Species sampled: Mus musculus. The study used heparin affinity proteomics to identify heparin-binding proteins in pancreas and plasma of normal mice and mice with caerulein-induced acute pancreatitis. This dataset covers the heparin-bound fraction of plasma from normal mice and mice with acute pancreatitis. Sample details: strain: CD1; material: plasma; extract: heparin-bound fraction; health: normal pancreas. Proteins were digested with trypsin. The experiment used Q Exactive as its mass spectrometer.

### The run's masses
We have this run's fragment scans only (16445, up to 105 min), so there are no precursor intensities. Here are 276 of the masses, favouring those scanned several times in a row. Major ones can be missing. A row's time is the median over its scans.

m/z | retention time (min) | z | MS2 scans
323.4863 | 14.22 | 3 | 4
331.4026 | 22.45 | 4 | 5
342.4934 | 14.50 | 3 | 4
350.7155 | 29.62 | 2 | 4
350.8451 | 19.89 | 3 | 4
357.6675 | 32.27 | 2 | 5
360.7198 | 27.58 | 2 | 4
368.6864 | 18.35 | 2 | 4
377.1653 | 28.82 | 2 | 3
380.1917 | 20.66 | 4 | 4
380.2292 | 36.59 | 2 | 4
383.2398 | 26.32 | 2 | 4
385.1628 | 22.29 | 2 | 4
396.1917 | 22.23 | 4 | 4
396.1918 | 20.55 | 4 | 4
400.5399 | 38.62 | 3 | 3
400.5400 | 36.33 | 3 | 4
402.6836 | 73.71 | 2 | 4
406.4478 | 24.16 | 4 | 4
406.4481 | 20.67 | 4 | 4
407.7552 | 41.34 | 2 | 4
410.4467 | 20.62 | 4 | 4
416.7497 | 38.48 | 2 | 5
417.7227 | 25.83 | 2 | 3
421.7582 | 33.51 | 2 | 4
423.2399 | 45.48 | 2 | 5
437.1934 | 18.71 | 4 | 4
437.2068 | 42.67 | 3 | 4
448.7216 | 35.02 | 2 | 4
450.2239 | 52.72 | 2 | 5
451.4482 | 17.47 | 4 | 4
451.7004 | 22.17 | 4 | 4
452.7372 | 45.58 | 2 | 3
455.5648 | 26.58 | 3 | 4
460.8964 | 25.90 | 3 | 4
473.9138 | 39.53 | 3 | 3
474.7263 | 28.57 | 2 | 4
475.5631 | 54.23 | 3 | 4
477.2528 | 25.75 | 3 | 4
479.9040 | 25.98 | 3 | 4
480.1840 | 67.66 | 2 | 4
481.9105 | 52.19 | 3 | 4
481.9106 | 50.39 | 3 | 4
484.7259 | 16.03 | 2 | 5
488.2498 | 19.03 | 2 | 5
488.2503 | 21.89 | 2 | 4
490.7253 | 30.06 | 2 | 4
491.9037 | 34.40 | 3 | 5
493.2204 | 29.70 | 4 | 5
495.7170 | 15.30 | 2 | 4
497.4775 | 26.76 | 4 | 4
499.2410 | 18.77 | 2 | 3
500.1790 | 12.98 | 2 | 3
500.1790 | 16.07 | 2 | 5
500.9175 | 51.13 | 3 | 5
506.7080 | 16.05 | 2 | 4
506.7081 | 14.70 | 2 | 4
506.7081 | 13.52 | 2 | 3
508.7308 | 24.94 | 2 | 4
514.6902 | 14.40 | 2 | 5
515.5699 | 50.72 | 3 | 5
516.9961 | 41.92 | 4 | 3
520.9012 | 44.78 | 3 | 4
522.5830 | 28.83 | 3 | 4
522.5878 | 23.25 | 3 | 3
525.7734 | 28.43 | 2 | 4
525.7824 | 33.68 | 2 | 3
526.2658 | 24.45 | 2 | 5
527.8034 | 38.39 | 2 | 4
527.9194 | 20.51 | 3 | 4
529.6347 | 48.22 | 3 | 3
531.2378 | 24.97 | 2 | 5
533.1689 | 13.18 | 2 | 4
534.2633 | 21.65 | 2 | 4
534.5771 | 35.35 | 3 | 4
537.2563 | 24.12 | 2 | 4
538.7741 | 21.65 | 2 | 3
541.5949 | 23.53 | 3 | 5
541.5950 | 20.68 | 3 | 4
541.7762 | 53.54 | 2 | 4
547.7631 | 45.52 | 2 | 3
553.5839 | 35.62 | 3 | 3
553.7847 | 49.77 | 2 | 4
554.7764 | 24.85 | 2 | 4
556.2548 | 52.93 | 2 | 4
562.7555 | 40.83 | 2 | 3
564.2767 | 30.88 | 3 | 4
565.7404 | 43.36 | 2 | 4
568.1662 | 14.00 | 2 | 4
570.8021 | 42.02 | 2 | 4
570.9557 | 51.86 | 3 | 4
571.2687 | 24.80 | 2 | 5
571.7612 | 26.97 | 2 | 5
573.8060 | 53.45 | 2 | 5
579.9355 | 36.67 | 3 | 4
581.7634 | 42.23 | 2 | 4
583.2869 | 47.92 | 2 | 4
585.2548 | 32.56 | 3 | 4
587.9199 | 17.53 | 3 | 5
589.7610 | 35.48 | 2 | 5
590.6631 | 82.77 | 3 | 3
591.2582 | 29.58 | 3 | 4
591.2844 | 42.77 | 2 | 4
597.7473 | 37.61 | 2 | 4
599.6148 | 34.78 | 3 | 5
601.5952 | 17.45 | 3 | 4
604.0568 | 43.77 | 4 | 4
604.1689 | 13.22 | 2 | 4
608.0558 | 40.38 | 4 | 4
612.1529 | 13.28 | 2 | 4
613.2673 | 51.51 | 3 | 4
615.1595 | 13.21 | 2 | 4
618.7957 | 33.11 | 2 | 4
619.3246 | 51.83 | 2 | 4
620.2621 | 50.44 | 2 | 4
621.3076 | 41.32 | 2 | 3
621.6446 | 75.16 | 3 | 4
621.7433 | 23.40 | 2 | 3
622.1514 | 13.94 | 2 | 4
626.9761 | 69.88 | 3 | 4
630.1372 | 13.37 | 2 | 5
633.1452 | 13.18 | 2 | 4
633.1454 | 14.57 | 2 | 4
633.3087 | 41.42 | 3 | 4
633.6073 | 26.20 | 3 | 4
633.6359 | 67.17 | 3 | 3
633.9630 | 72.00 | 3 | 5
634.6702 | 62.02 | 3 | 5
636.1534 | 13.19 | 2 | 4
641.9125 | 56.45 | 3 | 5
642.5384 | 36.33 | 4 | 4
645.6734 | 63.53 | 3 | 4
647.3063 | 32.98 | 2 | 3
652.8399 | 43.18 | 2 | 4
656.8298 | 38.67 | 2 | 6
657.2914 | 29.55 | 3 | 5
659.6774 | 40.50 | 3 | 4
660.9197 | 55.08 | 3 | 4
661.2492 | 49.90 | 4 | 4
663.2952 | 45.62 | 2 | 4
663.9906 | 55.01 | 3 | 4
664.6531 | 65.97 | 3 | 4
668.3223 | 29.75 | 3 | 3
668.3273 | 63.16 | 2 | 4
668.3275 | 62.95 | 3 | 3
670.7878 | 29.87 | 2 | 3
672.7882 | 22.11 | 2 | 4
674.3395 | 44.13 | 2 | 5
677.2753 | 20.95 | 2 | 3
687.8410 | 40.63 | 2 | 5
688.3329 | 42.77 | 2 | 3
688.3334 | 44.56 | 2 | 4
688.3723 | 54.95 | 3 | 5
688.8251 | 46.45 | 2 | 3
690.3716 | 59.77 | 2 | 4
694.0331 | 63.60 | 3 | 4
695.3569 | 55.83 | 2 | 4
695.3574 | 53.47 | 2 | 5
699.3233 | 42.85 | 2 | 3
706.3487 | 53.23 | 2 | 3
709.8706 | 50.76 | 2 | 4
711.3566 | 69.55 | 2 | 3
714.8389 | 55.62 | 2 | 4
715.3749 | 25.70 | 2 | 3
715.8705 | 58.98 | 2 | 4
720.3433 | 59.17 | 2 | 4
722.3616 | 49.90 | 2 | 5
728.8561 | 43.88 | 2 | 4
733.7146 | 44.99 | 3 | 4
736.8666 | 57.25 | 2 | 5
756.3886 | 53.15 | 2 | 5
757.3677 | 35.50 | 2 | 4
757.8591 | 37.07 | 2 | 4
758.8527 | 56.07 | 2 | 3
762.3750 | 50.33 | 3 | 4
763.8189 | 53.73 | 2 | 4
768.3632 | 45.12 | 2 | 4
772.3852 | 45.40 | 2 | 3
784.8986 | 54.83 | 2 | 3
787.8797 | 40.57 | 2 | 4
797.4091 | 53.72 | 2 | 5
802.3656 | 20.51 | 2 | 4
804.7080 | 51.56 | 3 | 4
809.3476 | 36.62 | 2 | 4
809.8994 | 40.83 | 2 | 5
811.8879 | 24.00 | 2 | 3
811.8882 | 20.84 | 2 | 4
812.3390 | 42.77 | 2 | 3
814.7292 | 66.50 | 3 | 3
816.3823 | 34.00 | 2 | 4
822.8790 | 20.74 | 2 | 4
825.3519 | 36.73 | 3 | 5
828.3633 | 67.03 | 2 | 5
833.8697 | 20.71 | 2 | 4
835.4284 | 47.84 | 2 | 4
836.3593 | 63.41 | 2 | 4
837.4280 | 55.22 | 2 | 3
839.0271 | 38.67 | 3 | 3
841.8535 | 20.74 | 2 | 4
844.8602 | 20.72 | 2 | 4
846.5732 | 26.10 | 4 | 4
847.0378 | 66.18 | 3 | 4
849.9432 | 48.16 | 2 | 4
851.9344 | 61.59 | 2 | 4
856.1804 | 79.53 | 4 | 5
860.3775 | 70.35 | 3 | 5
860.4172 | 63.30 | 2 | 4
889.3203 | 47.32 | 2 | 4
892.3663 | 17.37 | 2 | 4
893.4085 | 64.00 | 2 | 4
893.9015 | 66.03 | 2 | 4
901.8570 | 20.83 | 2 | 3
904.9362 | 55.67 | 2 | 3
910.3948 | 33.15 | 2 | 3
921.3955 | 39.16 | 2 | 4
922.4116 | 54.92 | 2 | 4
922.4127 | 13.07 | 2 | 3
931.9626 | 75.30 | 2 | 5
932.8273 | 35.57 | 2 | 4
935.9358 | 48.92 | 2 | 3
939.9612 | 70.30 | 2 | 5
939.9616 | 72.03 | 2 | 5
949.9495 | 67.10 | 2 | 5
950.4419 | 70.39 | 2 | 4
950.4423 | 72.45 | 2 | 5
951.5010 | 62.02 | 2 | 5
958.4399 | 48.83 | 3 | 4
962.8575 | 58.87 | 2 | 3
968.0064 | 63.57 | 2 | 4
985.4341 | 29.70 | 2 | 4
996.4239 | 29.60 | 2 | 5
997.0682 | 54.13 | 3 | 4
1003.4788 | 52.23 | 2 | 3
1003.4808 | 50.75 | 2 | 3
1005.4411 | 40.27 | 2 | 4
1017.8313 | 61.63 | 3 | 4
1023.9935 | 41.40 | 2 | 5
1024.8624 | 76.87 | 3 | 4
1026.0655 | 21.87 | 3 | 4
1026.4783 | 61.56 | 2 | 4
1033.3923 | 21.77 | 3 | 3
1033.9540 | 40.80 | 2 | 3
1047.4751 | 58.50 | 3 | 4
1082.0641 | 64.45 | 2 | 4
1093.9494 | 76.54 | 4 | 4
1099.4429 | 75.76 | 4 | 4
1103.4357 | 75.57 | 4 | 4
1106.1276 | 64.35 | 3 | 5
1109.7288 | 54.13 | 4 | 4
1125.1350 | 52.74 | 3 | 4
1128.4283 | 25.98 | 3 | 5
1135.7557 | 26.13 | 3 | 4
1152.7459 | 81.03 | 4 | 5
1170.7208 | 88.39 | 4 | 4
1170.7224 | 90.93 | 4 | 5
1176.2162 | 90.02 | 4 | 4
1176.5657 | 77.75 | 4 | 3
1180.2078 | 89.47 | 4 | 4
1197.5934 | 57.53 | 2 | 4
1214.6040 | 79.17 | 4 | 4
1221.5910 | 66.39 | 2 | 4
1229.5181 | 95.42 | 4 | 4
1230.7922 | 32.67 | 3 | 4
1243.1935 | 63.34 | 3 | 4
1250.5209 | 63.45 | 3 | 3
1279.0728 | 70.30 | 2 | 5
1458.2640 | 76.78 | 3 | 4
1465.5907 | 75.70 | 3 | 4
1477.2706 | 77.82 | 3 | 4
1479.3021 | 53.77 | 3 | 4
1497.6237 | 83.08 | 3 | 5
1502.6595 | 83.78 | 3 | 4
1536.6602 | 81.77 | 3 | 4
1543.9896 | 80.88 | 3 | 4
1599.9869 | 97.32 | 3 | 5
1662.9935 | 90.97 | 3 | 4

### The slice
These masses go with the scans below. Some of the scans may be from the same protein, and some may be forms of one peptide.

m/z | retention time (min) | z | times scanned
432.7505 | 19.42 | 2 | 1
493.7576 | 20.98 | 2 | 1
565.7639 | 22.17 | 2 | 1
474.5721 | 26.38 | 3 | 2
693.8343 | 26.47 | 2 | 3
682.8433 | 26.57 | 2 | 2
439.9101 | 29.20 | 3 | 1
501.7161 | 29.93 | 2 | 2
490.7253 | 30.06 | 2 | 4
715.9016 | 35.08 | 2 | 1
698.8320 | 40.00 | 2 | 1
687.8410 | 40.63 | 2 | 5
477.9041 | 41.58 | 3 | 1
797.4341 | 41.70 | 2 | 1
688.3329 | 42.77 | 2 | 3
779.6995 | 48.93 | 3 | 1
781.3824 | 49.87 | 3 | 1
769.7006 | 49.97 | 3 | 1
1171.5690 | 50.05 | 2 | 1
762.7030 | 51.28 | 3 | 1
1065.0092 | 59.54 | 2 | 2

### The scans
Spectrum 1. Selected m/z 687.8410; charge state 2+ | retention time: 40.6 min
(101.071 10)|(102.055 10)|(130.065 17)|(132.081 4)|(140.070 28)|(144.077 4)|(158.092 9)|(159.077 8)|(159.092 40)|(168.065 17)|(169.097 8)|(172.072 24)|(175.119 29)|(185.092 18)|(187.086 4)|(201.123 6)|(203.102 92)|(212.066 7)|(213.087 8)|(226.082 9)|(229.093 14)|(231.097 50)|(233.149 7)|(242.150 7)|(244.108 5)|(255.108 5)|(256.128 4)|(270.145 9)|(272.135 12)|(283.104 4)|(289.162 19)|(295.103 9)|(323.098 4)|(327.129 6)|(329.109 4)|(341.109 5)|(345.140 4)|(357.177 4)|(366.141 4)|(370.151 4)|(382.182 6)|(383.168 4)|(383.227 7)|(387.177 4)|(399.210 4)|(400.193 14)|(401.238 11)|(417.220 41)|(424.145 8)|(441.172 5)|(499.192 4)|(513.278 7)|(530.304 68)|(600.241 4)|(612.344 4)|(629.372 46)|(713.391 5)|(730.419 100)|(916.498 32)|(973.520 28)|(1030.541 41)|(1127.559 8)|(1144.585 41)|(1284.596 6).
Annotated peaks: y(6) at 730.419, a(2) at 203.102, y(4) at 530.304, b(2) at 231.097, y(5) at 629.372, y(10) at 1144.585, y(3) at 417.220, y(9) at 1030.541, immonium W at 159.092, y(7) at 916.498, y(1) at 175.119, y(8) at 973.520, NG internal at 172.072, y(2) at 289.162, NGG internal at 229.093, y(3)-17 at 400.193, y(2)-17 at 272.135, immonium E at 102.055, immonium Q at 101.071, y(1)-17 at 158.092, y(10)-17 at 1127.559, b(2)-18 at 213.087, IQ internal at 242.150, y(4)-17 at 513.278, TV internal at 201.123, b(3)-18 at 327.129, GW internal at 244.108, y(6)-17 at 713.391, b(5)-18 at 441.172, y(5)-17 at 612.344, b(3) at 345.140, y(3)-18 at 399.210, NG-28 internal at 144.077
Candidate sequences:
1. TENGGWTVIQNR (prob. 99%)

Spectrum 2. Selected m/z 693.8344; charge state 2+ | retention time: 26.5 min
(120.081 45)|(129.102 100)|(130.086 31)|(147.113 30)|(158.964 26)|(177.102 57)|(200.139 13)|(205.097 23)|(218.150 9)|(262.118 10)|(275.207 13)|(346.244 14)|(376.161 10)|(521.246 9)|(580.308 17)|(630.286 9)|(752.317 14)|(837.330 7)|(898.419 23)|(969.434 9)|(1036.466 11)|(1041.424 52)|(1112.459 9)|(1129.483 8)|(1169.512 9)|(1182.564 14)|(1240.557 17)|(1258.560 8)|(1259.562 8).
Annotated peaks: y(1)-18 at 129.102, a(2) at 177.102, b(10) at 1041.424, immonium F at 120.081, y(1)-17 at 130.086, y(1) at 147.113, b(2) at 205.097, y(8) at 898.419, b(12) at 1240.557, y(3) at 346.244, y(11) at 1182.564, y(2) at 275.207, AK internal at 200.139, b(4) at 376.161, b(3) at 262.118, b(11) at 1112.459
Candidate sequences:
1. GFGNIATNEDAKK plus a sodium ion in place of a proton (+21.982 Da), site not determined (prob. 90%)

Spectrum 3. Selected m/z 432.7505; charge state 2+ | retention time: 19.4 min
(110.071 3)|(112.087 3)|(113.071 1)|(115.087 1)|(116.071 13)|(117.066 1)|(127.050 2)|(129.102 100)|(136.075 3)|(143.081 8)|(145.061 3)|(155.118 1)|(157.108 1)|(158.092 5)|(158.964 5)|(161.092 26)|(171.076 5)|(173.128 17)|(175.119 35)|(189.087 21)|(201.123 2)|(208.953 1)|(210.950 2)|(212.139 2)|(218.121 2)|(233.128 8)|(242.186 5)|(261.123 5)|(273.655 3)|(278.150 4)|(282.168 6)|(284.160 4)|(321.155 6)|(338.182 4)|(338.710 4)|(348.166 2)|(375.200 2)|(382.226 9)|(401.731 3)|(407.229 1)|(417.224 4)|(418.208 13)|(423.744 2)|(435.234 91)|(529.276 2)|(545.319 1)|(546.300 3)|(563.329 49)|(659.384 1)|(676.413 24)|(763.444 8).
Annotated peaks: y(3) at 435.234, y(4) at 563.329, y(1) at 175.119, a(2) at 161.092, y(5) at 676.413, b(2) at 189.087, SI-28 internal at 173.128, y(3)-17 at 418.208, y(6)^2 at 382.226, PY-28 internal at 233.128, y(6) at 763.444, y(2)-17 at 321.155, y(4)^2 at 282.168, PY internal at 261.123, y(1)-17 at 158.092, IK internal at 242.186, b(2)-18 at 171.076, y(2) at 338.182, b(3)-18 at 284.160, y(5)^2 at 338.710, y(3)-18 at 417.224, y(4)-17^2 at 273.655, y(4)-17 at 546.300, immonium R-17 at 112.087, immonium Y at 136.075, SI internal at 201.123, prec-18^2 at 423.744, y(1)-18 at 157.108, y(4)-18 at 545.319, y(5)-17 at 659.384
Candidate sequences:
1. TSIKPYR (prob. 99%)

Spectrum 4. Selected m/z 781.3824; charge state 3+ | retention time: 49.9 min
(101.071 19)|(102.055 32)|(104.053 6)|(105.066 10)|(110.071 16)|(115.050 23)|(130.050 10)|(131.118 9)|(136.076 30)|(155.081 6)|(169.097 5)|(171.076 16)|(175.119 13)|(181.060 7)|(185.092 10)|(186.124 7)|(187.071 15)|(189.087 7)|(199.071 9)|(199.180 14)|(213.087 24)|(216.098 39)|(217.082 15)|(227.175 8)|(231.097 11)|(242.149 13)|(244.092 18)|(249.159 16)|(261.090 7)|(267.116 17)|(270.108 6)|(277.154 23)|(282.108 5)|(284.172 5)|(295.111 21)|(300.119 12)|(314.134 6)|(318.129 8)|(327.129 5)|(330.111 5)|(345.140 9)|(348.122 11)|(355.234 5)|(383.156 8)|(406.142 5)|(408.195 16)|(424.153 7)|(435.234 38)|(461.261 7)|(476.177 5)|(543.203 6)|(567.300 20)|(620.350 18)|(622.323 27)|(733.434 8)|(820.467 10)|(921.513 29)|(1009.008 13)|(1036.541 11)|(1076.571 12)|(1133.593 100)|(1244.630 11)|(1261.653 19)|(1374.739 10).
Annotated peaks: y(9) at 1133.593, a(3) at 216.098, y(3) at 435.234, immonium E at 102.055, immonium Y at 136.076, y(7) at 921.513, y(10)-18^2 at 622.323, PD internal at 213.087, b(2) at 115.050, YL internal at 277.154, MY internal at 295.111, y(9)^2 at 567.300, immonium Q at 101.071, y(10) at 1261.653, b(3) at 244.092, y(4) at 620.350, MY-28 internal at 267.116, MYL internal at 408.195, YL-28 internal at 249.159, TS-18 internal at 171.076, SE internal at 217.082, GE internal at 187.071, LI-28 internal at 199.180, IQ internal at 242.149, y(1) at 175.119, ETS-18 internal at 300.119, SEM internal at 348.122, y(10)-17 at 1244.630, ET internal at 231.097, y(8) at 1036.541, PD-28 internal at 185.092, y(11) at 1374.739, y(6) at 820.467, b(4) at 345.140, SE-18 internal at 199.071, y(5) at 733.434, ETS internal at 318.129, LI internal at 227.175, TS internal at 189.087, EMY internal at 424.153, y(7)^2 at 461.261, EM internal at 261.090, immonium M at 104.053, PDT internal at 314.134, b(6)-18 at 543.203, b(4)-18 at 327.129, LIQ internal at 355.234, SEM-18 internal at 330.111, EMY-18 internal at 406.142
Candidate sequences:
1. GGETSEMYLIQPDTSIK(+57.02)PYR (prob. 90%)

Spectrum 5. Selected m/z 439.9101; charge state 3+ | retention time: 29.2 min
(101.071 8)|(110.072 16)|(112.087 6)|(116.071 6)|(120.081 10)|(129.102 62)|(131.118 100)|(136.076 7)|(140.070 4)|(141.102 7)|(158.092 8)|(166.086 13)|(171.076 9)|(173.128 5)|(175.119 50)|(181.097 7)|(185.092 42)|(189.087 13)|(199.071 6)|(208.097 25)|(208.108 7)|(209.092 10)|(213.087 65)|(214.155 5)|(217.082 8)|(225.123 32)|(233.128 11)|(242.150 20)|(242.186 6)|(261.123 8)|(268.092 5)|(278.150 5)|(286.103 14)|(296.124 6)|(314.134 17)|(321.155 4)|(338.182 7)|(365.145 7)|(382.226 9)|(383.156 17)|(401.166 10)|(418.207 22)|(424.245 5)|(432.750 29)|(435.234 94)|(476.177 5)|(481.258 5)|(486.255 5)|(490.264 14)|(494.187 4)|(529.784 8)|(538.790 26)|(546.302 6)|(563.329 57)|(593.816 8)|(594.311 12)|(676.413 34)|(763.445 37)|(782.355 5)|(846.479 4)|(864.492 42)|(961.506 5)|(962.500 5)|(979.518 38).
Relative to scan 3, this peptide measures about 453.22 Da heavier. Shared peaks include scan 3's y(1), y(2), y(3), y(4), y(5), y(6) and y(6)^2.
Annotated peaks: y(3) at 435.234, PD internal at 213.087, y(4) at 563.329, y(1) at 175.119, y(7) at 864.492, PD-28 internal at 185.092, y(8) at 979.518, y(6) at 763.445, y(5) at 676.413, b(2)-17 at 225.123, y(7)^2 at 432.750, y(9)^2 at 538.790, y(3)-17 at 418.207, b(2) at 242.150, PDT internal at 314.134, y(8)^2 at 490.264, TS internal at 189.087, y(10)-17^2 at 594.311, PY-28 internal at 233.128, PDTS internal at 401.166, TS-18 internal at 171.076, y(6)^2 at 382.226, y(1)-17 at 158.092, immonium Q at 101.071, y(10)-18^2 at 593.816, PY internal at 261.123, y(9)-18^2 at 529.784, DT internal at 217.082, immonium Y at 136.076, y(2) at 338.182, y(4)-17 at 546.302, IK internal at 242.186, DT-18 internal at 199.071, PDT-18 internal at 296.124, immonium R-17 at 112.087, y(8)-17 at 962.500, y(8)-18^2 at 481.258, y(8)-18 at 961.506, a(2) at 214.155, y(2)-17 at 321.155, y(7)-18 at 846.479
Candidate sequences:
1. IQPDTSIKPYR (prob. 99%)

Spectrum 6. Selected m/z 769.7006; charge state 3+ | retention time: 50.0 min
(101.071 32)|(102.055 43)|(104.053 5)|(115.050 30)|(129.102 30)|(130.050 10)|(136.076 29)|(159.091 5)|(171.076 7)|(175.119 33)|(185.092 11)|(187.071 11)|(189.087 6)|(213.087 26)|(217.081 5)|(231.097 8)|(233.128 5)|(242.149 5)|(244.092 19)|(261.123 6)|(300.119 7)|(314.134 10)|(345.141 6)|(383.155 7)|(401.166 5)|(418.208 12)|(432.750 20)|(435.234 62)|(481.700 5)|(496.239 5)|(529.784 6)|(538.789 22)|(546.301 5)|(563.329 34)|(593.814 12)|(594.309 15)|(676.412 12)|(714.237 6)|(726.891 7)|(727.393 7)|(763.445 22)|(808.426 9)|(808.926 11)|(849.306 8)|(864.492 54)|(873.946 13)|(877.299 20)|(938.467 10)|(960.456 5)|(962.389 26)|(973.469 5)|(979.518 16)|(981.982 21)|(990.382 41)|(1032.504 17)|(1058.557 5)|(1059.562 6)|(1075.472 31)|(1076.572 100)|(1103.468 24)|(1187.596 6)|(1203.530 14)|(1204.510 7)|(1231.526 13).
Against scan 4, this peptide measures about 35.05 Da lighter. Shared peaks include scan 4's b(2), b(3), b(4), y(1) and y(3).
Annotated peaks: y(9) at 1076.572, y(3) at 435.234, y(7) at 864.492, immonium E at 102.055, b(9) at 990.382, y(4) at 563.329, y(1) at 175.119, immonium Q at 101.071, a(10) at 1075.472, b(2) at 115.050, immonium Y at 136.076, a(9) at 962.389, PD internal at 213.087, b(10) at 1103.468, y(6) at 763.445, y(9)^2 at 538.789, y(16)^2 at 981.982, y(7)^2 at 432.750, b(8) at 877.299, b(3) at 244.092, y(17)^2 at 1032.504, y(8) at 979.518, y(10)-17^2 at 594.309, a(11) at 1203.530, b(11) at 1231.526, y(3)-17 at 418.208, y(5) at 676.412, y(10)-18^2 at 593.814, PD-28 internal at 185.092, GE internal at 187.071, PDT internal at 314.134, y(15)^2 at 938.467, ET internal at 231.097, a(8) at 849.306, TS-18 internal at 171.076, TS internal at 189.087, b(7) at 714.237, y(10)-17 at 1187.596, b(4) at 345.141, PY internal at 261.123, y(9)-18^2 at 529.784, y(16)-17^2 at 973.469, PY-28 internal at 233.128, PDTS internal at 401.166, immonium M at 104.053, y(4)-17 at 546.301, y(9)-18 at 1058.557, DT internal at 217.081, IQ internal at 242.149
Candidate sequences:
1. GGETSEMYLIQPDTSIKPYR, carrying a sodium ion in place of a proton (+21.982 Da) at an undetermined site (prob. 90%)

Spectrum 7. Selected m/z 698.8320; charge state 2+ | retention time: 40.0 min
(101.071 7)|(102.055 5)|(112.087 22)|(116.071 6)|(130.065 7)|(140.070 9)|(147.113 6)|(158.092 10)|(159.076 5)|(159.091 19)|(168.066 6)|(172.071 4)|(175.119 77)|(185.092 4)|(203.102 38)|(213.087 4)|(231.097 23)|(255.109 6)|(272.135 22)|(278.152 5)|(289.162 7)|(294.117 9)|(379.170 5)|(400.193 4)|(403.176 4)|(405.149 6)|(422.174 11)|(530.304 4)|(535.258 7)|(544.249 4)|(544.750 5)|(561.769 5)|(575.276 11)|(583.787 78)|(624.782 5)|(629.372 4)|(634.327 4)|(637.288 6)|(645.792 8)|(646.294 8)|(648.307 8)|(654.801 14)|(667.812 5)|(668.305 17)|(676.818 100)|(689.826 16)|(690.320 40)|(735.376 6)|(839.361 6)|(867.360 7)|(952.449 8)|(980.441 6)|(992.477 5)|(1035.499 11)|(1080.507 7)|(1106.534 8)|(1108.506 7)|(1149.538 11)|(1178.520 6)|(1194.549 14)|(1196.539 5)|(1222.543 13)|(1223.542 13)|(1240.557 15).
Annotated peaks: no assignments
Candidate sequences: none found

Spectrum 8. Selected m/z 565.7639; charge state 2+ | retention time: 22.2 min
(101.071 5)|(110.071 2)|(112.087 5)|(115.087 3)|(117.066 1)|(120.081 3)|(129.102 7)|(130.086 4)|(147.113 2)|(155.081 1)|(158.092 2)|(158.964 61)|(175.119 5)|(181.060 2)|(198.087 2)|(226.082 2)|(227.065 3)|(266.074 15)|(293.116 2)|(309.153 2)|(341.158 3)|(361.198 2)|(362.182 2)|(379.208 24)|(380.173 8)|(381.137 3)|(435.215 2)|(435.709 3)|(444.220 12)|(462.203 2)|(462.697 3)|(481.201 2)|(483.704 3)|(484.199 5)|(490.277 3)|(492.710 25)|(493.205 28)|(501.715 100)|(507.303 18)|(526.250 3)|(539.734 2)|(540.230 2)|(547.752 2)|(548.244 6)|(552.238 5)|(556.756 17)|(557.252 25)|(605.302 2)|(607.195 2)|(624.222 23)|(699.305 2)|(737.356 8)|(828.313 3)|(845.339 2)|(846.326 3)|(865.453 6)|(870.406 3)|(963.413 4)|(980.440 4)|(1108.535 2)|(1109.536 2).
Annotated peaks: b(9)^2 at 492.710, prec-17^2 at 557.252, b(6) at 624.222, y(4) at 507.303, prec-18^2 at 556.756, b(2) at 266.074, y(1)-18 at 129.102, y(8) at 865.453, immonium R-17 at 112.087, b(9)-17^2 at 484.199, a(1) at 101.071, y(1)-17 at 130.086, b(9)-18^2 at 483.704, y(4)-17 at 490.277, D(+21.98)GSV internal at 381.137, immonium F at 120.081, b(8) at 828.313, y(1) at 147.113, b(6)-17 at 607.195, y(5)-17 at 605.302, FGR internal at 361.198
Candidate sequences:
1. QDGSVDFGRK, carrying a sodium ion in place of a proton (+21.982 Da) at an undetermined site (prob. 90%)

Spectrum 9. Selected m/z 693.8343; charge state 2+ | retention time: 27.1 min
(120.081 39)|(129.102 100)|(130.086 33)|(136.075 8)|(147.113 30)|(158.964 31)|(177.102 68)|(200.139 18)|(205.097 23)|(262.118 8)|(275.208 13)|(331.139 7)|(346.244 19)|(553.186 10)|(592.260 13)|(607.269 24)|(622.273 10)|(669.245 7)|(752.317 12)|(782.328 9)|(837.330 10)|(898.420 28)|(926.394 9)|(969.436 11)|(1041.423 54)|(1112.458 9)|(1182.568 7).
The same precursor as scan 2. Shared peaks include that scan's b(3), b(10), b(11), y(1), y(2), y(3), y(8) and y(11).
Annotated peaks: y(1)-18 at 129.102, a(2) at 177.102, b(10) at 1041.423, immonium F at 120.081, y(1)-17 at 130.086, y(1) at 147.113, y(8) at 898.420, b(2) at 205.097, y(3) at 346.244, AK internal at 200.139, y(2) at 275.208, b(9) at 926.394, b(11) at 1112.458, b(3) at 262.118, y(11) at 1182.568
Candidate sequences:
1. GFGNIATNEDAKK with a sodium ion in place of a proton (+21.982 Da) (unlocalised) (prob. 90%)

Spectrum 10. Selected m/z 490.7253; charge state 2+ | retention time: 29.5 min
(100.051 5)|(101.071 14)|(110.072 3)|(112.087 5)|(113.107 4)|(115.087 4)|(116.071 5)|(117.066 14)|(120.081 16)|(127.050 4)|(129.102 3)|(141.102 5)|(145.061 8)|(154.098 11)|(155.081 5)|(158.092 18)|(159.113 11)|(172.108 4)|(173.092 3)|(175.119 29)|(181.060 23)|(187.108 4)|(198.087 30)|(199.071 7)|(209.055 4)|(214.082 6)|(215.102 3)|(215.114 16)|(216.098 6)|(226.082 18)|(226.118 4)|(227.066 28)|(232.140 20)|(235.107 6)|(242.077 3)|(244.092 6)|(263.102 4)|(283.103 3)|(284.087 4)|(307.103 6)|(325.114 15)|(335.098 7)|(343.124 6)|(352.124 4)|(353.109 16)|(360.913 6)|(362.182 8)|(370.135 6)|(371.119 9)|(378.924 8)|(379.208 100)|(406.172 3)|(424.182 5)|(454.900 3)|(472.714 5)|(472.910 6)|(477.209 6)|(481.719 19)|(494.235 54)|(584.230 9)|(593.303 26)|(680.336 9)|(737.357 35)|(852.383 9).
Annotated peaks: y(3) at 379.208, y(4) at 494.235, y(7) at 737.357, y(1) at 175.119, b(2)-17 at 227.066, y(5) at 593.303, y(2) at 232.140, prec-18^2 at 481.719, b(2)-18 at 226.082, y(1)-17 at 158.092, immonium F at 120.081, y(2)-17 at 215.114, a(1) at 101.071, GS-28 internal at 117.066, SV-28 internal at 159.113, y(6) at 680.336, b(6)-18 at 584.230, y(8) at 852.383, b(4)-17 at 371.119, GS internal at 145.061, y(3)-17 at 362.182, DF-28 internal at 235.107, b(2) at 244.092, y(4)-17 at 477.209, a(2) at 216.098, b(4)-18 at 370.135, immonium R-17 at 112.087, b(3)-17 at 284.087, SV internal at 187.108, GS-18 internal at 127.050, DF internal at 263.102, b(3)-18 at 283.103, VD internal at 215.102
Candidate sequences:
1. QDGSVDFGR (prob. 99%)

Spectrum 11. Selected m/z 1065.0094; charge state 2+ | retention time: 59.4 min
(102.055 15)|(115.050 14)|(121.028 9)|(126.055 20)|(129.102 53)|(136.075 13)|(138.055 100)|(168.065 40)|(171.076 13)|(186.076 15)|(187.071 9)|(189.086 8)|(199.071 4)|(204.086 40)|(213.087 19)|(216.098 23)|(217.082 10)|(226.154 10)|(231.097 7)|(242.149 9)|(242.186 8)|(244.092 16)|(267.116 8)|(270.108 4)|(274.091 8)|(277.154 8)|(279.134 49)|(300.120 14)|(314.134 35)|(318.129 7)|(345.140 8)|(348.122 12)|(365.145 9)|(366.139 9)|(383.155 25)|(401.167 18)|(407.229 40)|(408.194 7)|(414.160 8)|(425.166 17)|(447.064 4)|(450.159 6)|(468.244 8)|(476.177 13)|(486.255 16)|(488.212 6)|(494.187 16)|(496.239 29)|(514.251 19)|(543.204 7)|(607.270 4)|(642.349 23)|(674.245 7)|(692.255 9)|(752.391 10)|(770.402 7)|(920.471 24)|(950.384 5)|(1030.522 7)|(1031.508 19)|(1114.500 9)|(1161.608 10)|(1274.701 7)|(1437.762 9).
Against scan 4, the neutral mass is about 213.12 Da lighter. The peaks in common include scan 4's b(2), b(3) and b(4). Moved by the same mass: that scan's y(4) to 407.229 (y(3) here), y(9) to 920.471 (y(8) here), y(11) to 1161.608 (y(10) here).
Annotated peaks: y(2) at 279.134, y(3) at 407.229, PDT internal at 314.134, y(8) at 920.471, PDTSIK internal at 642.349, a(3) at 216.098, PDTSI internal at 514.251, y(9)-17 at 1031.508, PDTS internal at 401.167, b(3) at 244.092, immonium E at 102.055, b(2) at 115.050, ETS-18 internal at 300.120, immonium Y at 136.075, SEM internal at 348.122, y(10) at 1161.608, y(12) at 1437.762, b(7) at 692.255, b(5)-18 at 414.160, b(4) at 345.140, y(11) at 1274.701, b(6)-18 at 543.204, y(9)-18 at 1030.522, MYL internal at 408.194, ETS internal at 318.129, b(7)-18 at 674.245, b(9)-18 at 950.384
Candidate sequences:
1. GGETSEMYLIQPDTSIKPY (prob. 99%)

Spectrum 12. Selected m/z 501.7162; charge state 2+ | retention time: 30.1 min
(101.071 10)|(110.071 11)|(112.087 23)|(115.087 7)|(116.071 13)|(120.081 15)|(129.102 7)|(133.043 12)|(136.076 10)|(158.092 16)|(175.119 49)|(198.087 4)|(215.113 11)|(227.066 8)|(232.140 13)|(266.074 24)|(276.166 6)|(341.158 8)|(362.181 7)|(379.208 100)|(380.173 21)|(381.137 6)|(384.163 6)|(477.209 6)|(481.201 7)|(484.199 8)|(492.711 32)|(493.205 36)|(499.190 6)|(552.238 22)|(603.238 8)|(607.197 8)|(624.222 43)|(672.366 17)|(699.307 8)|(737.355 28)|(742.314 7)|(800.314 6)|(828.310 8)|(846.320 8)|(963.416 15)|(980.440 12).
Relative to scan 10, this peptide measures about 21.98 Da heavier. Recurring here: scan 10's y(1), y(2), y(3) and y(7). Shifted by that mass: that scan's b(2) to 266.074.
Annotated peaks: y(3) at 379.208, y(1) at 175.119, b(6) at 624.222, prec-17^2 at 493.205, prec-18^2 at 492.711, y(7) at 737.355, b(2) at 266.074, immonium R-17 at 112.087, y(1)-17 at 158.092, immonium F at 120.081, y(2) at 232.140, y(2)-17 at 215.113, a(1) at 101.071, b(8) at 828.310, b(6)-17 at 607.197, y(3)-17 at 362.181, D(+21.98)GSV internal at 381.137, y(4)-17 at 477.209, a(8) at 800.314
Candidate sequences:
1. QDGSVDFGR with a sodium ion in place of a proton (+21.982 Da); the site is not settled (prob. 90%)

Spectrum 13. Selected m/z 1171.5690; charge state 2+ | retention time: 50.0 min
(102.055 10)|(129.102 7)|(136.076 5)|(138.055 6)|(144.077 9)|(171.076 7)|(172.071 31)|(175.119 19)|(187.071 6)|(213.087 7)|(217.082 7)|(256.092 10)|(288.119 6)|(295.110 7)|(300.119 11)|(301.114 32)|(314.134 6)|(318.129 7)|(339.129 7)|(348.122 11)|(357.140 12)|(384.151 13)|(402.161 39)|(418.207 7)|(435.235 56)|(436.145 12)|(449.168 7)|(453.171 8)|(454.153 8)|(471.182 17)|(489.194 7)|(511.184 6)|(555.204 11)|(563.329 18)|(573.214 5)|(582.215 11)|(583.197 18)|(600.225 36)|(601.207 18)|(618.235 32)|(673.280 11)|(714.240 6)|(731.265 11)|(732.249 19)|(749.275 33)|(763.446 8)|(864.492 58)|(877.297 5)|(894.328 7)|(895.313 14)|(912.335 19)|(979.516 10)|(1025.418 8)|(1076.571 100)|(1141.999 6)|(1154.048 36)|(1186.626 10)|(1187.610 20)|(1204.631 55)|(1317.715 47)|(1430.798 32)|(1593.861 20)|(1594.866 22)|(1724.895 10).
Relative to scan 6, the neutral mass is about 35.04 Da heavier. The peaks in common include that scan's y(1), y(3), y(4), y(6), y(7), y(8) and y(9). Moved by the same mass: scan 6's b(7) to 749.275, b(8) to 912.335, b(9) to 1025.418.
Annotated peaks: y(9) at 1076.571, y(7) at 864.492, y(3) at 435.235, y(10) at 1204.631, y(11) at 1317.715, b(4) at 402.161, b(6)-18 at 600.225, b(7) at 749.275, y(12) at 1430.798, b(3) at 301.114, b(6) at 618.235, b(2) at 172.071, y(13) 13C at 1594.866, y(13) at 1593.861, y(10)-17 at 1187.610, y(1) at 175.119, b(8) at 912.335, y(4) at 563.329, b(5)-18 at 471.182, b(4)-18 at 384.151, ETS-18 internal at 300.119, b(7)-18 at 731.265, SEM internal at 348.122, y(14) at 1724.895, immonium E at 102.055, y(8) at 979.516, y(10)-18 at 1186.626, a(2) at 144.077, b(9) at 1025.418, y(6) at 763.446, y(3)-17 at 418.207, b(8)-18 at 894.328, SE internal at 217.082, TSEM internal at 449.168, b(5) at 489.194, MY internal at 295.110, ETS internal at 318.129, PD internal at 213.087, GET internal at 288.119, SEMY internal at 511.184, PDT internal at 314.134, GE internal at 187.071, immonium Y at 136.076
Candidate sequences:
1. (+57.02)-GGETSEMYLIQPDTSIKPYR (prob. 70%)
2. another sequence or form (prob. 30%)

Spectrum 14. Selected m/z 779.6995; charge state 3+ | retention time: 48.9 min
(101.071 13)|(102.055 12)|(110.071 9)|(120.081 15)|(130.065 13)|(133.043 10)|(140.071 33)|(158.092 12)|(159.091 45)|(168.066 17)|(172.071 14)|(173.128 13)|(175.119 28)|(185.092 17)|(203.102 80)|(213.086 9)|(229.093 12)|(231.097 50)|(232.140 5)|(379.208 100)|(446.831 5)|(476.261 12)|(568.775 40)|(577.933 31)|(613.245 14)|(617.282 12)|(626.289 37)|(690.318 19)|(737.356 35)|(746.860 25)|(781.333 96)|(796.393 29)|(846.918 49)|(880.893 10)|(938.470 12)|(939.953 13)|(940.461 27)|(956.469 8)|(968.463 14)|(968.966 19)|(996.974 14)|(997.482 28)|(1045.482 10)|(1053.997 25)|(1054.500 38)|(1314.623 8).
Compared with scan 10, this peptide measures about 1356.64 Da heavier. Shared peaks include that scan's y(1), y(2), y(3) and y(7).
Annotated peaks: y(3) at 379.208, a(2) at 203.102, b(2) at 231.097, y(15)^2 at 846.918, immonium W at 159.091, y(10)^2 at 568.775, y(19)^2 13C at 1054.500, y(11)^2 at 626.289, y(7) at 737.356, y(14)^2 at 796.393, y(18)^2 13C at 997.482, y(1) at 175.119, y(16)^2 13C at 940.461, y(13)^2 at 746.860, y(19)^2 at 1053.997, y(17)^2 13C at 968.966, y(12)^2 at 690.318, immonium F at 120.081, y(18)^2 at 996.974, NG internal at 172.071, y(17)^2 at 968.463, y(16)^2 at 939.953, immonium Q at 101.071, NGG internal at 229.093, y(11)-18^2 at 617.282, y(1)-17 at 158.092, immonium E at 102.055, y(19)-17^2 at 1045.482, b(2)-18 at 213.086, y(2) at 232.140
Candidate sequences:
1. TENGGWTVIQN(+0.98)RQDGSVDFGR (prob. 90%)
2. TENGGWTVIQNRQ(+0.98)DGSVDFGR (prob. 10%)
Too few site-determining ions to place the modification firmly.

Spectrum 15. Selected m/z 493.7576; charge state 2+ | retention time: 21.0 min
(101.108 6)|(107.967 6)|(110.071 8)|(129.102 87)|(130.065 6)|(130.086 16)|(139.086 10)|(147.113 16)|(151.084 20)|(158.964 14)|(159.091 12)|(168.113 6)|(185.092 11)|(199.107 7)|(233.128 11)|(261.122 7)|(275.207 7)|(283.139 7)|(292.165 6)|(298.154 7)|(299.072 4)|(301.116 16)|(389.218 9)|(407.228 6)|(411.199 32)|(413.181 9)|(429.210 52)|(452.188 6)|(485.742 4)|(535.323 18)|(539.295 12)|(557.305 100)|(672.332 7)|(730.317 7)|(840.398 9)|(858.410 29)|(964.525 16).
Annotated peaks: y(1)-18 at 129.102, y(6) at 858.410, y(4) at 535.323, y(1)-17 at 130.086, y(1) at 147.113, immonium W at 159.091, PYK internal at 389.218, b(6) at 840.398, b(2)-17 at 298.154, y(2) at 275.207, y(5) at 672.332, b(3) at 452.188, a(1) at 101.108
Candidate sequences:
1. KWDPYKK and a sodium ion in place of a proton (+21.982 Da), position not fixed by the fragments (prob. 90%)

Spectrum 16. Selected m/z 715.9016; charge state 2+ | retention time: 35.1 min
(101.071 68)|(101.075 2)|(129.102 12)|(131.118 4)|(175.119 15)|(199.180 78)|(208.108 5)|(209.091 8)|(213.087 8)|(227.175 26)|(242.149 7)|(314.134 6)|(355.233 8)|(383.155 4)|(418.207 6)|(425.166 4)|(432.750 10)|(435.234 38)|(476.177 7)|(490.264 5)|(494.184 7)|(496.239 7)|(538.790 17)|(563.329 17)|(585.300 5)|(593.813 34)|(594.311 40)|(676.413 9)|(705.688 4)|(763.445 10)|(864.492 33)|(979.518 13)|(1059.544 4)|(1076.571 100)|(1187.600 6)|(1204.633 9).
Relative to scan 5, this peptide measures about 113.08 Da heavier. Shared peaks include scan 5's y(4), y(5), y(6), y(7), y(7)^2, y(8), y(8)^2 and y(9)^2. Moved by the same mass: scan 5's b(2) to 355.233 (b(3) here).
Annotated peaks: y(9) at 1076.571, a(2) at 199.180, immonium Q at 101.071, y(10)-17^2 at 594.311, y(3) at 435.234, y(10)-18^2 at 593.813, y(7) at 864.492, b(2) at 227.175, y(9)^2 at 538.790, y(4) at 563.329, y(1) at 175.119, y(8) at 979.518, y(6) at 763.445, y(7)^2 at 432.750, y(10) at 1204.633, y(5) at 676.413, PD internal at 213.087, b(3) at 355.233, IQ internal at 242.149, y(10)-17 at 1187.600, y(3)-17 at 418.207, PDT internal at 314.134, y(8)^2 at 490.264, y(9)-17 at 1059.544
Candidate sequences:
1. LIQPDTSIKPYR (prob. 99%)

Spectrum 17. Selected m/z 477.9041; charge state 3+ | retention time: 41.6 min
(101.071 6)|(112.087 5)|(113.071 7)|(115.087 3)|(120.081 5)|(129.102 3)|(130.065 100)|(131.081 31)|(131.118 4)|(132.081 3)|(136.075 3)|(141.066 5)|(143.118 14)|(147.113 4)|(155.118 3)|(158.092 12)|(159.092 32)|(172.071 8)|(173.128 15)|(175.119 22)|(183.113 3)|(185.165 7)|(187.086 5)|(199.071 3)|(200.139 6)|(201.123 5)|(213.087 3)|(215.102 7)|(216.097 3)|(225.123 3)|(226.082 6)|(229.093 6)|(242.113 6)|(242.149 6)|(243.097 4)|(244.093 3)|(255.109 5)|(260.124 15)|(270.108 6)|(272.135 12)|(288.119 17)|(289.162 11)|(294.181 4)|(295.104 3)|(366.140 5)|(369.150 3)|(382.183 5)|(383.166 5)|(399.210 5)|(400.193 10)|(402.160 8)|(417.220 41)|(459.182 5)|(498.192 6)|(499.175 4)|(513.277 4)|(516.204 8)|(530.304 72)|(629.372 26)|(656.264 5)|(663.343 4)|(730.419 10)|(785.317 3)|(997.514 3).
Relative to scan 1, this peptide measures about 57.02 Da heavier. Shared peaks include that scan's y(1), y(2), y(3), y(4), y(5) and y(6). Shifted by that mass: scan 1's b(2) to 288.119, b(3) to 402.160.
Annotated peaks: y(4) at 530.304, y(3) at 417.220, immonium W at 159.092, a(1) at 131.081, y(5) at 629.372, y(1) at 175.119, b(2) at 288.119, a(2) at 260.124, TV-28 internal at 173.128, y(2)-17 at 272.135, y(1)-17 at 158.092, y(2) at 289.162, y(3)-17 at 400.193, y(6) at 730.419, b(3) at 402.160, b(5) at 516.204, NG internal at 172.071, IQ internal at 242.149, b(5)-18 at 498.192, b(2)-18 at 270.108, EN-18 internal at 226.082, NGG internal at 229.093, immonium Q at 101.071, TV internal at 201.123, immonium R-17 at 112.087, y(3)-18 at 399.210, b(4) at 459.182, b(5)-17 at 499.175, y(4)-17 at 513.277, b(7)-18 at 785.317, EN-28 internal at 216.097, EN internal at 244.093, TV-18 internal at 183.113
Candidate sequences:
1. (+57.02)-TENGGWTVIQNR (prob. 70%)
2. another sequence or form (prob. 30%)

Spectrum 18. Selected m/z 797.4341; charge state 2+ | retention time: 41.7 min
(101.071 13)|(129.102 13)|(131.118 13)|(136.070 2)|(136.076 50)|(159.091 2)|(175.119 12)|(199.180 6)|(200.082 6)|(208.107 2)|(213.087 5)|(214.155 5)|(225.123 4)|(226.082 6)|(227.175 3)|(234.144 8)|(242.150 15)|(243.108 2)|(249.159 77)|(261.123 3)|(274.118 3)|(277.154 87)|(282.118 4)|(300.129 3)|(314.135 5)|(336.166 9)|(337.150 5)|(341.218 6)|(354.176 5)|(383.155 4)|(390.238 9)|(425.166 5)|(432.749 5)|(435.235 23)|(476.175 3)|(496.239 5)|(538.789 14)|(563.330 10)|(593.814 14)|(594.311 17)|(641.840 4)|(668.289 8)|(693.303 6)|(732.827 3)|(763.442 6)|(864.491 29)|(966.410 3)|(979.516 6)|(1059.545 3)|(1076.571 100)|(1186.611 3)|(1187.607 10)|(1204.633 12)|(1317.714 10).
Compared with scan 16, this peptide measures about 163.06 Da heavier. Recurring here: scan 16's y(4), y(6), y(7), y(7)^2, y(8), y(9), y(9)^2 and y(10). Moved by the same mass: scan 16's b(2) to 390.238 (b(3) here).
Annotated peaks: y(9) at 1076.571, b(2) at 277.154, a(2) at 249.159, immonium Y at 136.076, y(7) at 864.491, y(3) at 435.235, y(10)-17^2 at 594.311, IQ internal at 242.150, y(9)^2 at 538.789, y(10)-18^2 at 593.814, immonium Q at 101.071, y(10) at 1204.633, y(1) at 175.119, y(10)-17 at 1187.607, y(11) at 1317.714, y(4) at 563.330, b(3) at 390.238, y(8) at 979.516, LI-28 internal at 199.180, y(6) at 763.442, IQ-28 internal at 214.155, PDT internal at 314.135, y(7)^2 at 432.749, PD internal at 213.087, LI internal at 227.175, y(10)-18 at 1186.611, PY internal at 261.123, y(9)-17 at 1059.545
Candidate sequences:
1. YLIQPDTSIKPYR (prob. 99%)

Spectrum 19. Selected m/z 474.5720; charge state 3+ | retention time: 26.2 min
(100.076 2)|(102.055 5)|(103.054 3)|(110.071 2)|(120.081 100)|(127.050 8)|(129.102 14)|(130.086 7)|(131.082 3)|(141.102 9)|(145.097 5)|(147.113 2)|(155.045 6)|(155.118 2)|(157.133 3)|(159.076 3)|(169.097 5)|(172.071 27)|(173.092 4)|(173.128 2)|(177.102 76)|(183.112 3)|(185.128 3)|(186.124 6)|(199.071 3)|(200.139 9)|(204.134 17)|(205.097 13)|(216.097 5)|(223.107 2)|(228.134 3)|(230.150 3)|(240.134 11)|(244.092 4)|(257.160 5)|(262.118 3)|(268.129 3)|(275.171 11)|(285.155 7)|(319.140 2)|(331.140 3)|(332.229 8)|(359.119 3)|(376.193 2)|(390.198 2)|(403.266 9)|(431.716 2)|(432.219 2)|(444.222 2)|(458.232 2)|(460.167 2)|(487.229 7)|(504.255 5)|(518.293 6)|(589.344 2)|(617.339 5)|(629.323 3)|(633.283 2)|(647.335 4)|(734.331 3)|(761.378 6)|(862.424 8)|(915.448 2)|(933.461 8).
Compared with scan 2, the neutral mass is about 35.04 Da heavier. Shared peaks include that scan's b(2), b(3) and y(1). Moved by the same mass: scan 2's y(8) to 933.461.
Annotated peaks: immonium F at 120.081, a(2) at 177.102, GN internal at 172.071, y(1)-18 at 129.102, b(2) at 205.097, y(3) at 403.266, NI-28 internal at 200.139, y(7) at 862.424, y(2) at 332.229, y(8) at 933.461, GNI internal at 285.155, y(1)-17 at 130.086, y(6) at 761.378, y(4) at 518.293, AT-28 internal at 145.097, TN internal at 216.097, AK(+57.02) internal at 257.160, immonium E at 102.055, y(5) at 647.335, NE internal at 244.092, AT internal at 173.092, NI internal at 228.134, IA-28 internal at 157.133, b(3) at 262.118, y(5)-18 at 629.323, IA internal at 185.128, NED internal at 359.119, FGN internal at 319.140, y(1) at 147.113, y(8)-18 at 915.448, y(8)-18^2 at 458.232, y(7)^2 at 431.716, TNED internal at 460.167
Candidate sequences:
1. GFGNIATNEDAK(+57.02)K (prob. 75%)
2. another sequence or form (prob. 25%)

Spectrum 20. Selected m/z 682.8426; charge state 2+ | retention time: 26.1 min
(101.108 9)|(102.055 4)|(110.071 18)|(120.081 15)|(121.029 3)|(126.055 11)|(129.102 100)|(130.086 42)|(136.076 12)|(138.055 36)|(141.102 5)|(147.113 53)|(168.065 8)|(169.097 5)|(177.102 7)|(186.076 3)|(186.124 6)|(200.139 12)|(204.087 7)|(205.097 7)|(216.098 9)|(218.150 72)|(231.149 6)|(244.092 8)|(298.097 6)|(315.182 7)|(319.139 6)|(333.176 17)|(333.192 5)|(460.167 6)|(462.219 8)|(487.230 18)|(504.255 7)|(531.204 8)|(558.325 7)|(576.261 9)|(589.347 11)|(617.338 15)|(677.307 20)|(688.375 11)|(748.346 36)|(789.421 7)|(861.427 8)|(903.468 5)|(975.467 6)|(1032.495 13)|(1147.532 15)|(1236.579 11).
Annotated peaks: y(1)-18 at 129.102, y(2) at 218.150, y(1) at 147.113, y(1)-17 at 130.086, y(7) at 748.346, y(6) at 677.307, b(5)-17 at 487.230, y(3) at 333.176, b(6) at 617.338, b(11) at 1147.532, immonium F at 120.081, b(10) at 1032.495, y(2)-18 at 200.139, y(12) at 1236.579, b(7) at 688.375, a(6) at 589.347, y(5) at 576.261, TN internal at 216.098, a(1) at 101.108, y(4) at 462.219, NE internal at 244.092, y(8) at 861.427, b(5) at 504.255, b(3)-18 at 315.182, GF internal at 205.097, b(8) at 789.421, GF-28 internal at 177.102, FGN internal at 319.139, TNED internal at 460.167, y(9) at 975.467, b(2) at 186.124, b(9) at 903.468, b(3) at 333.192, b(2)-17 at 169.097, immonium E at 102.055
Candidate sequences:
1. KGFGNIATNEDAK (prob. 99%)

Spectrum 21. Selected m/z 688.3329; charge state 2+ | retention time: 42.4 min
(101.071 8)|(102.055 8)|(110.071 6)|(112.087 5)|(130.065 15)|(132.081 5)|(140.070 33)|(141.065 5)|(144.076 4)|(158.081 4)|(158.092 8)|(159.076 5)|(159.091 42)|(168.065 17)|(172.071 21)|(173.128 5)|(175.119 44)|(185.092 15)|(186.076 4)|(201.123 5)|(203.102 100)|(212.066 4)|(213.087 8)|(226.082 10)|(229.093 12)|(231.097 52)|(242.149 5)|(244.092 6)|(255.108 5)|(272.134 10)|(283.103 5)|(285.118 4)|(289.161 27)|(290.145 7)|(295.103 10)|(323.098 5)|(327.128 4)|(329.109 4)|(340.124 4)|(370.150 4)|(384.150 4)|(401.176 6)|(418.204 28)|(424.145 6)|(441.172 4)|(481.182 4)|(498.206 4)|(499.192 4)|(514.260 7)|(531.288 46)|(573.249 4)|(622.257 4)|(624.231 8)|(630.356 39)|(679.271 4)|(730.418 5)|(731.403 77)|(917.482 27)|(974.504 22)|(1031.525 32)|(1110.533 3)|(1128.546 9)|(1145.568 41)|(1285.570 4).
Relative to scan 1, the neutral mass is about 0.98 Da heavier. Recurring here: that scan's b(2) and y(1). Shifted by that mass: that scan's y(2) to 290.145, y(3) to 418.204, y(4) to 531.288, y(5) to 630.356, y(6) to 731.403.
Annotated peaks: a(2) at 203.102, y(6) at 731.403, b(2) at 231.097, y(4) at 531.288, y(1) at 175.119, immonium W at 159.091, y(10) at 1145.568, y(5) at 630.356, y(9) at 1031.525, y(3) at 418.204, y(7) at 917.482, y(8) at 974.504, NG internal at 172.071, NGG internal at 229.093, y(2)-18 at 272.134, EN-18 internal at 226.082, y(10)-17 at 1128.546, immonium E at 102.055, y(1)-17 at 158.092, immonium Q at 101.071, b(2)-18 at 213.087, y(2) at 290.145, y(4)-17 at 514.260, EN internal at 244.092, y(3)-17 at 401.176, TV internal at 201.123, IQ internal at 242.149, TV-28 internal at 173.128, immonium R-17 at 112.087, NG-28 internal at 144.076, b(4)-18 at 384.150, b(3)-18 at 327.128, b(5)-18 at 441.172
Candidate sequences:
1. TENGGWTVIQN(+0.98)R (prob. 60%)
2. TENGGWTVIQ(+0.98)NR (prob. 40%)
Too few site-determining ions to place the modification firmly.

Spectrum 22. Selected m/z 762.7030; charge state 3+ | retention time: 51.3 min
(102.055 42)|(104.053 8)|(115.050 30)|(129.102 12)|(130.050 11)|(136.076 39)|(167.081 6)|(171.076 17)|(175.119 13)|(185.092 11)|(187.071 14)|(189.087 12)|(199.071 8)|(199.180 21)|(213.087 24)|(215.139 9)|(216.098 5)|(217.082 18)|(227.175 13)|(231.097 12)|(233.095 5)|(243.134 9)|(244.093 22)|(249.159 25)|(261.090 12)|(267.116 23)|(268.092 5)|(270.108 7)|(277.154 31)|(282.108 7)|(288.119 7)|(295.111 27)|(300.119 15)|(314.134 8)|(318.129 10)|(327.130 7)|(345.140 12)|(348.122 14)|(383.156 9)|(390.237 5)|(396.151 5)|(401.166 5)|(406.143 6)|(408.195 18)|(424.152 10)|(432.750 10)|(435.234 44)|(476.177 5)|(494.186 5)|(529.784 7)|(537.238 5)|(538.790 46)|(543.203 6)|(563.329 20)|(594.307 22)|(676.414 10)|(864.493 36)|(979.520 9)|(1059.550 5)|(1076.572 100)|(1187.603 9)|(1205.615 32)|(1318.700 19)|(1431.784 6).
Against scan 4, this peptide measures about 56.04 Da lighter. The peaks in common include scan 4's b(2), b(3), b(4), y(1) and y(3). Moved by the same mass: scan 4's y(10) to 1205.615, y(11) to 1318.700.
Annotated peaks: y(9) at 1076.572, y(9)^2 at 538.790, y(3) at 435.234, immonium E at 102.055, immonium Y at 136.076, y(7) at 864.493, y(10) at 1205.615, YL internal at 277.154, b(2) at 115.050, MY internal at 295.111, YL-28 internal at 249.159, PD internal at 213.087, MY-28 internal at 267.116, y(10)-18^2 at 594.307, b(3) at 244.093, LI-28 internal at 199.180, y(4) at 563.329, y(11) at 1318.700, SE internal at 217.082, MYL internal at 408.195, TS-18 internal at 171.076, ETS-18 internal at 300.119, SEM internal at 348.122, GE internal at 187.071, LI internal at 227.175, y(1) at 175.119, EM internal at 261.090, ET internal at 231.097, b(4) at 345.140, TS internal at 189.087, PD-28 internal at 185.092, EMY internal at 424.152, y(5) at 676.414, ETS internal at 318.129, y(7)^2 at 432.750, IQ(+0.98) internal at 243.134, IQ(+0.98)-28 internal at 215.139, y(8) at 979.520, y(10)-18 at 1187.603, PDT internal at 314.134, SE-18 internal at 199.071, immonium M at 104.053, GET-18 internal at 270.108, y(9)-18^2 at 529.784, b(4)-18 at 327.130, GET internal at 288.119, y(12) at 1431.784, b(6)-18 at 543.203, EMY-18 internal at 406.143, a(3) at 216.098, YLI internal at 390.237, y(9)-17 at 1059.550, EMYL internal at 537.238, PDTS internal at 401.166, EM-28 internal at 233.095
Candidate sequences:
1. GGETSEMYLIQ(+0.98)PDTSIKPYR (prob. 99%)

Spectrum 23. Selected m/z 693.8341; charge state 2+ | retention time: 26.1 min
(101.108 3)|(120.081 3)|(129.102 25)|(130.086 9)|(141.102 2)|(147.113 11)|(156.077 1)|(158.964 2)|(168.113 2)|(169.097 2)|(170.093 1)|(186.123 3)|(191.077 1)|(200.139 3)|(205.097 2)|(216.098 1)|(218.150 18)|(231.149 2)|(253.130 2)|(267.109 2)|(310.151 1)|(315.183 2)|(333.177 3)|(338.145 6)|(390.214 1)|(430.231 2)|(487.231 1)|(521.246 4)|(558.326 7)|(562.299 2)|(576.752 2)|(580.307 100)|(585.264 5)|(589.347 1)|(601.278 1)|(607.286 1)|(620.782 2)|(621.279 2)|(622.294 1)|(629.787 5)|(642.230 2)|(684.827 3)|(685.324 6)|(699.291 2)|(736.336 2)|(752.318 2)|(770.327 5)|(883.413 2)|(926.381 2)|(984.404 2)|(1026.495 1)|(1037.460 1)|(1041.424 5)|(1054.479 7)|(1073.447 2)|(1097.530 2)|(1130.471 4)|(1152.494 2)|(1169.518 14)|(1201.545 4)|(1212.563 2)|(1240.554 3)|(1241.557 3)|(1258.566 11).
Compared with scan 20, this peptide measures about 21.98 Da heavier. Shared peaks include scan 20's b(2), y(1), y(2) and y(3). Moved by the same mass: that scan's b(11) to 1169.518, y(6) to 699.291, y(7) to 770.327, y(8) to 883.413, y(12) to 1258.566.
Annotated peaks: y(1)-18 at 129.102, y(2) at 218.150, b(11) at 1169.518, y(12) at 1258.566, y(1) at 147.113, y(1)-17 at 130.086, prec-17^2 at 685.324, y(12)^2 at 629.787, y(7) at 770.327, b(11)^2 at 585.264, y(11) at 1201.545, b(2) at 186.123, immonium F at 120.081, b(12) 13C at 1241.557, b(12) at 1240.554, a(1) at 101.108, y(3) at 333.177, prec-18^2 at 684.827, y(2)-18 at 200.139, y(8) at 883.413, b(2)-17 at 169.097, a(12) at 1212.563, b(2)-18 at 168.113, b(11)-17 at 1152.494, y(12)-17^2 at 621.279, b(12)^2 at 620.782, GF internal at 205.097, b(11)-17^2 at 576.752, y(6) at 699.291, y(7)-18 at 752.318, b(3)-18 at 315.183, b(5)-17 at 487.231, b(4) at 390.214, TN internal at 216.098, y(11)^2 at 601.278, b(10)-17 at 1037.460
Candidate sequences:
1. KGFGNIATNEDAK + a sodium ion in place of a proton (+21.982 Da) (site open) (prob. 90%)

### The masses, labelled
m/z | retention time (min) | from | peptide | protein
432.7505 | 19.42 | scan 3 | TSIKPYR | Fgb
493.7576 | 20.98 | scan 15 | KWDPYKK plus a sodium ion in place of a proton (+21.982 Da), site not determined | Fgb
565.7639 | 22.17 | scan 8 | QDGSVDFGRK, carrying a sodium ion in place of a proton (+21.982 Da) at an undetermined site | Fgb
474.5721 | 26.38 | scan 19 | GFGNIATNEDAK(+57.02)K (uncertain) | Fgb, if the peptide is right
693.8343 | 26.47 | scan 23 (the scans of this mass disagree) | KGFGNIATNEDAK + a sodium ion in place of a proton (+21.982 Da) (site open) | Fgb
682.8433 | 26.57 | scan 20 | KGFGNIATNEDAK | Fgb
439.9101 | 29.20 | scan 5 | IQPDTSIKPYR | Fgb
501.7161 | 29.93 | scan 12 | QDGSVDFGR, carrying a sodium ion in place of a proton (+21.982 Da) at an undetermined site | Fgb
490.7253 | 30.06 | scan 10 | QDGSVDFGR | Fgb
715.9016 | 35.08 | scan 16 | LIQPDTSIKPYR | Fgb
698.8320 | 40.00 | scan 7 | unassigned | -
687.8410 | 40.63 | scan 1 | TENGGWTVIQNR | Fgb
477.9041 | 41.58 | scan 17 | (+57.02)-TENGGWTVIQNR (uncertain) | Fgb, if the peptide is right
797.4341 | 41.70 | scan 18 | YLIQPDTSIKPYR | Fgb
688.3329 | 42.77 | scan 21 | TENGGWTVIQN(+0.98)R (site uncertain) | Fgb
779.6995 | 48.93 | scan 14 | TENGGWTVIQN(+0.98)RQDGSVDFGR (site uncertain) | Fgb
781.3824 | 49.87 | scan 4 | GGETSEMYLIQPDTSIK(+57.02)PYR | Fgb
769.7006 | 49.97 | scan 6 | GGETSEMYLIQPDTSIKPYR and a sodium ion in place of a proton (+21.982 Da), position not fixed by the fragments | Fgb
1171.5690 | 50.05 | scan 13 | (+57.02)-GGETSEMYLIQPDTSIKPYR (uncertain) | Fgb, if the peptide is right
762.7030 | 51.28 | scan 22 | GGETSEMYLIQ(+0.98)PDTSIKPYR | Fgb
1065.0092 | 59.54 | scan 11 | GGETSEMYLIQPDTSIKPY | Fgb

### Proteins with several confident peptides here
- Scans 1, 2, 3, 4, 5, 6, 8, 9, 10, 11, 12, 14, 15, 16, 18, 20, 21, 22 and 23: 13 peptides of Fibrinogen beta chain (Fgb, Q8K0E8). These scans cover residues 238-257 and 264-304 of its 481 residues. Scans 13, 17 and 19 may belong here too.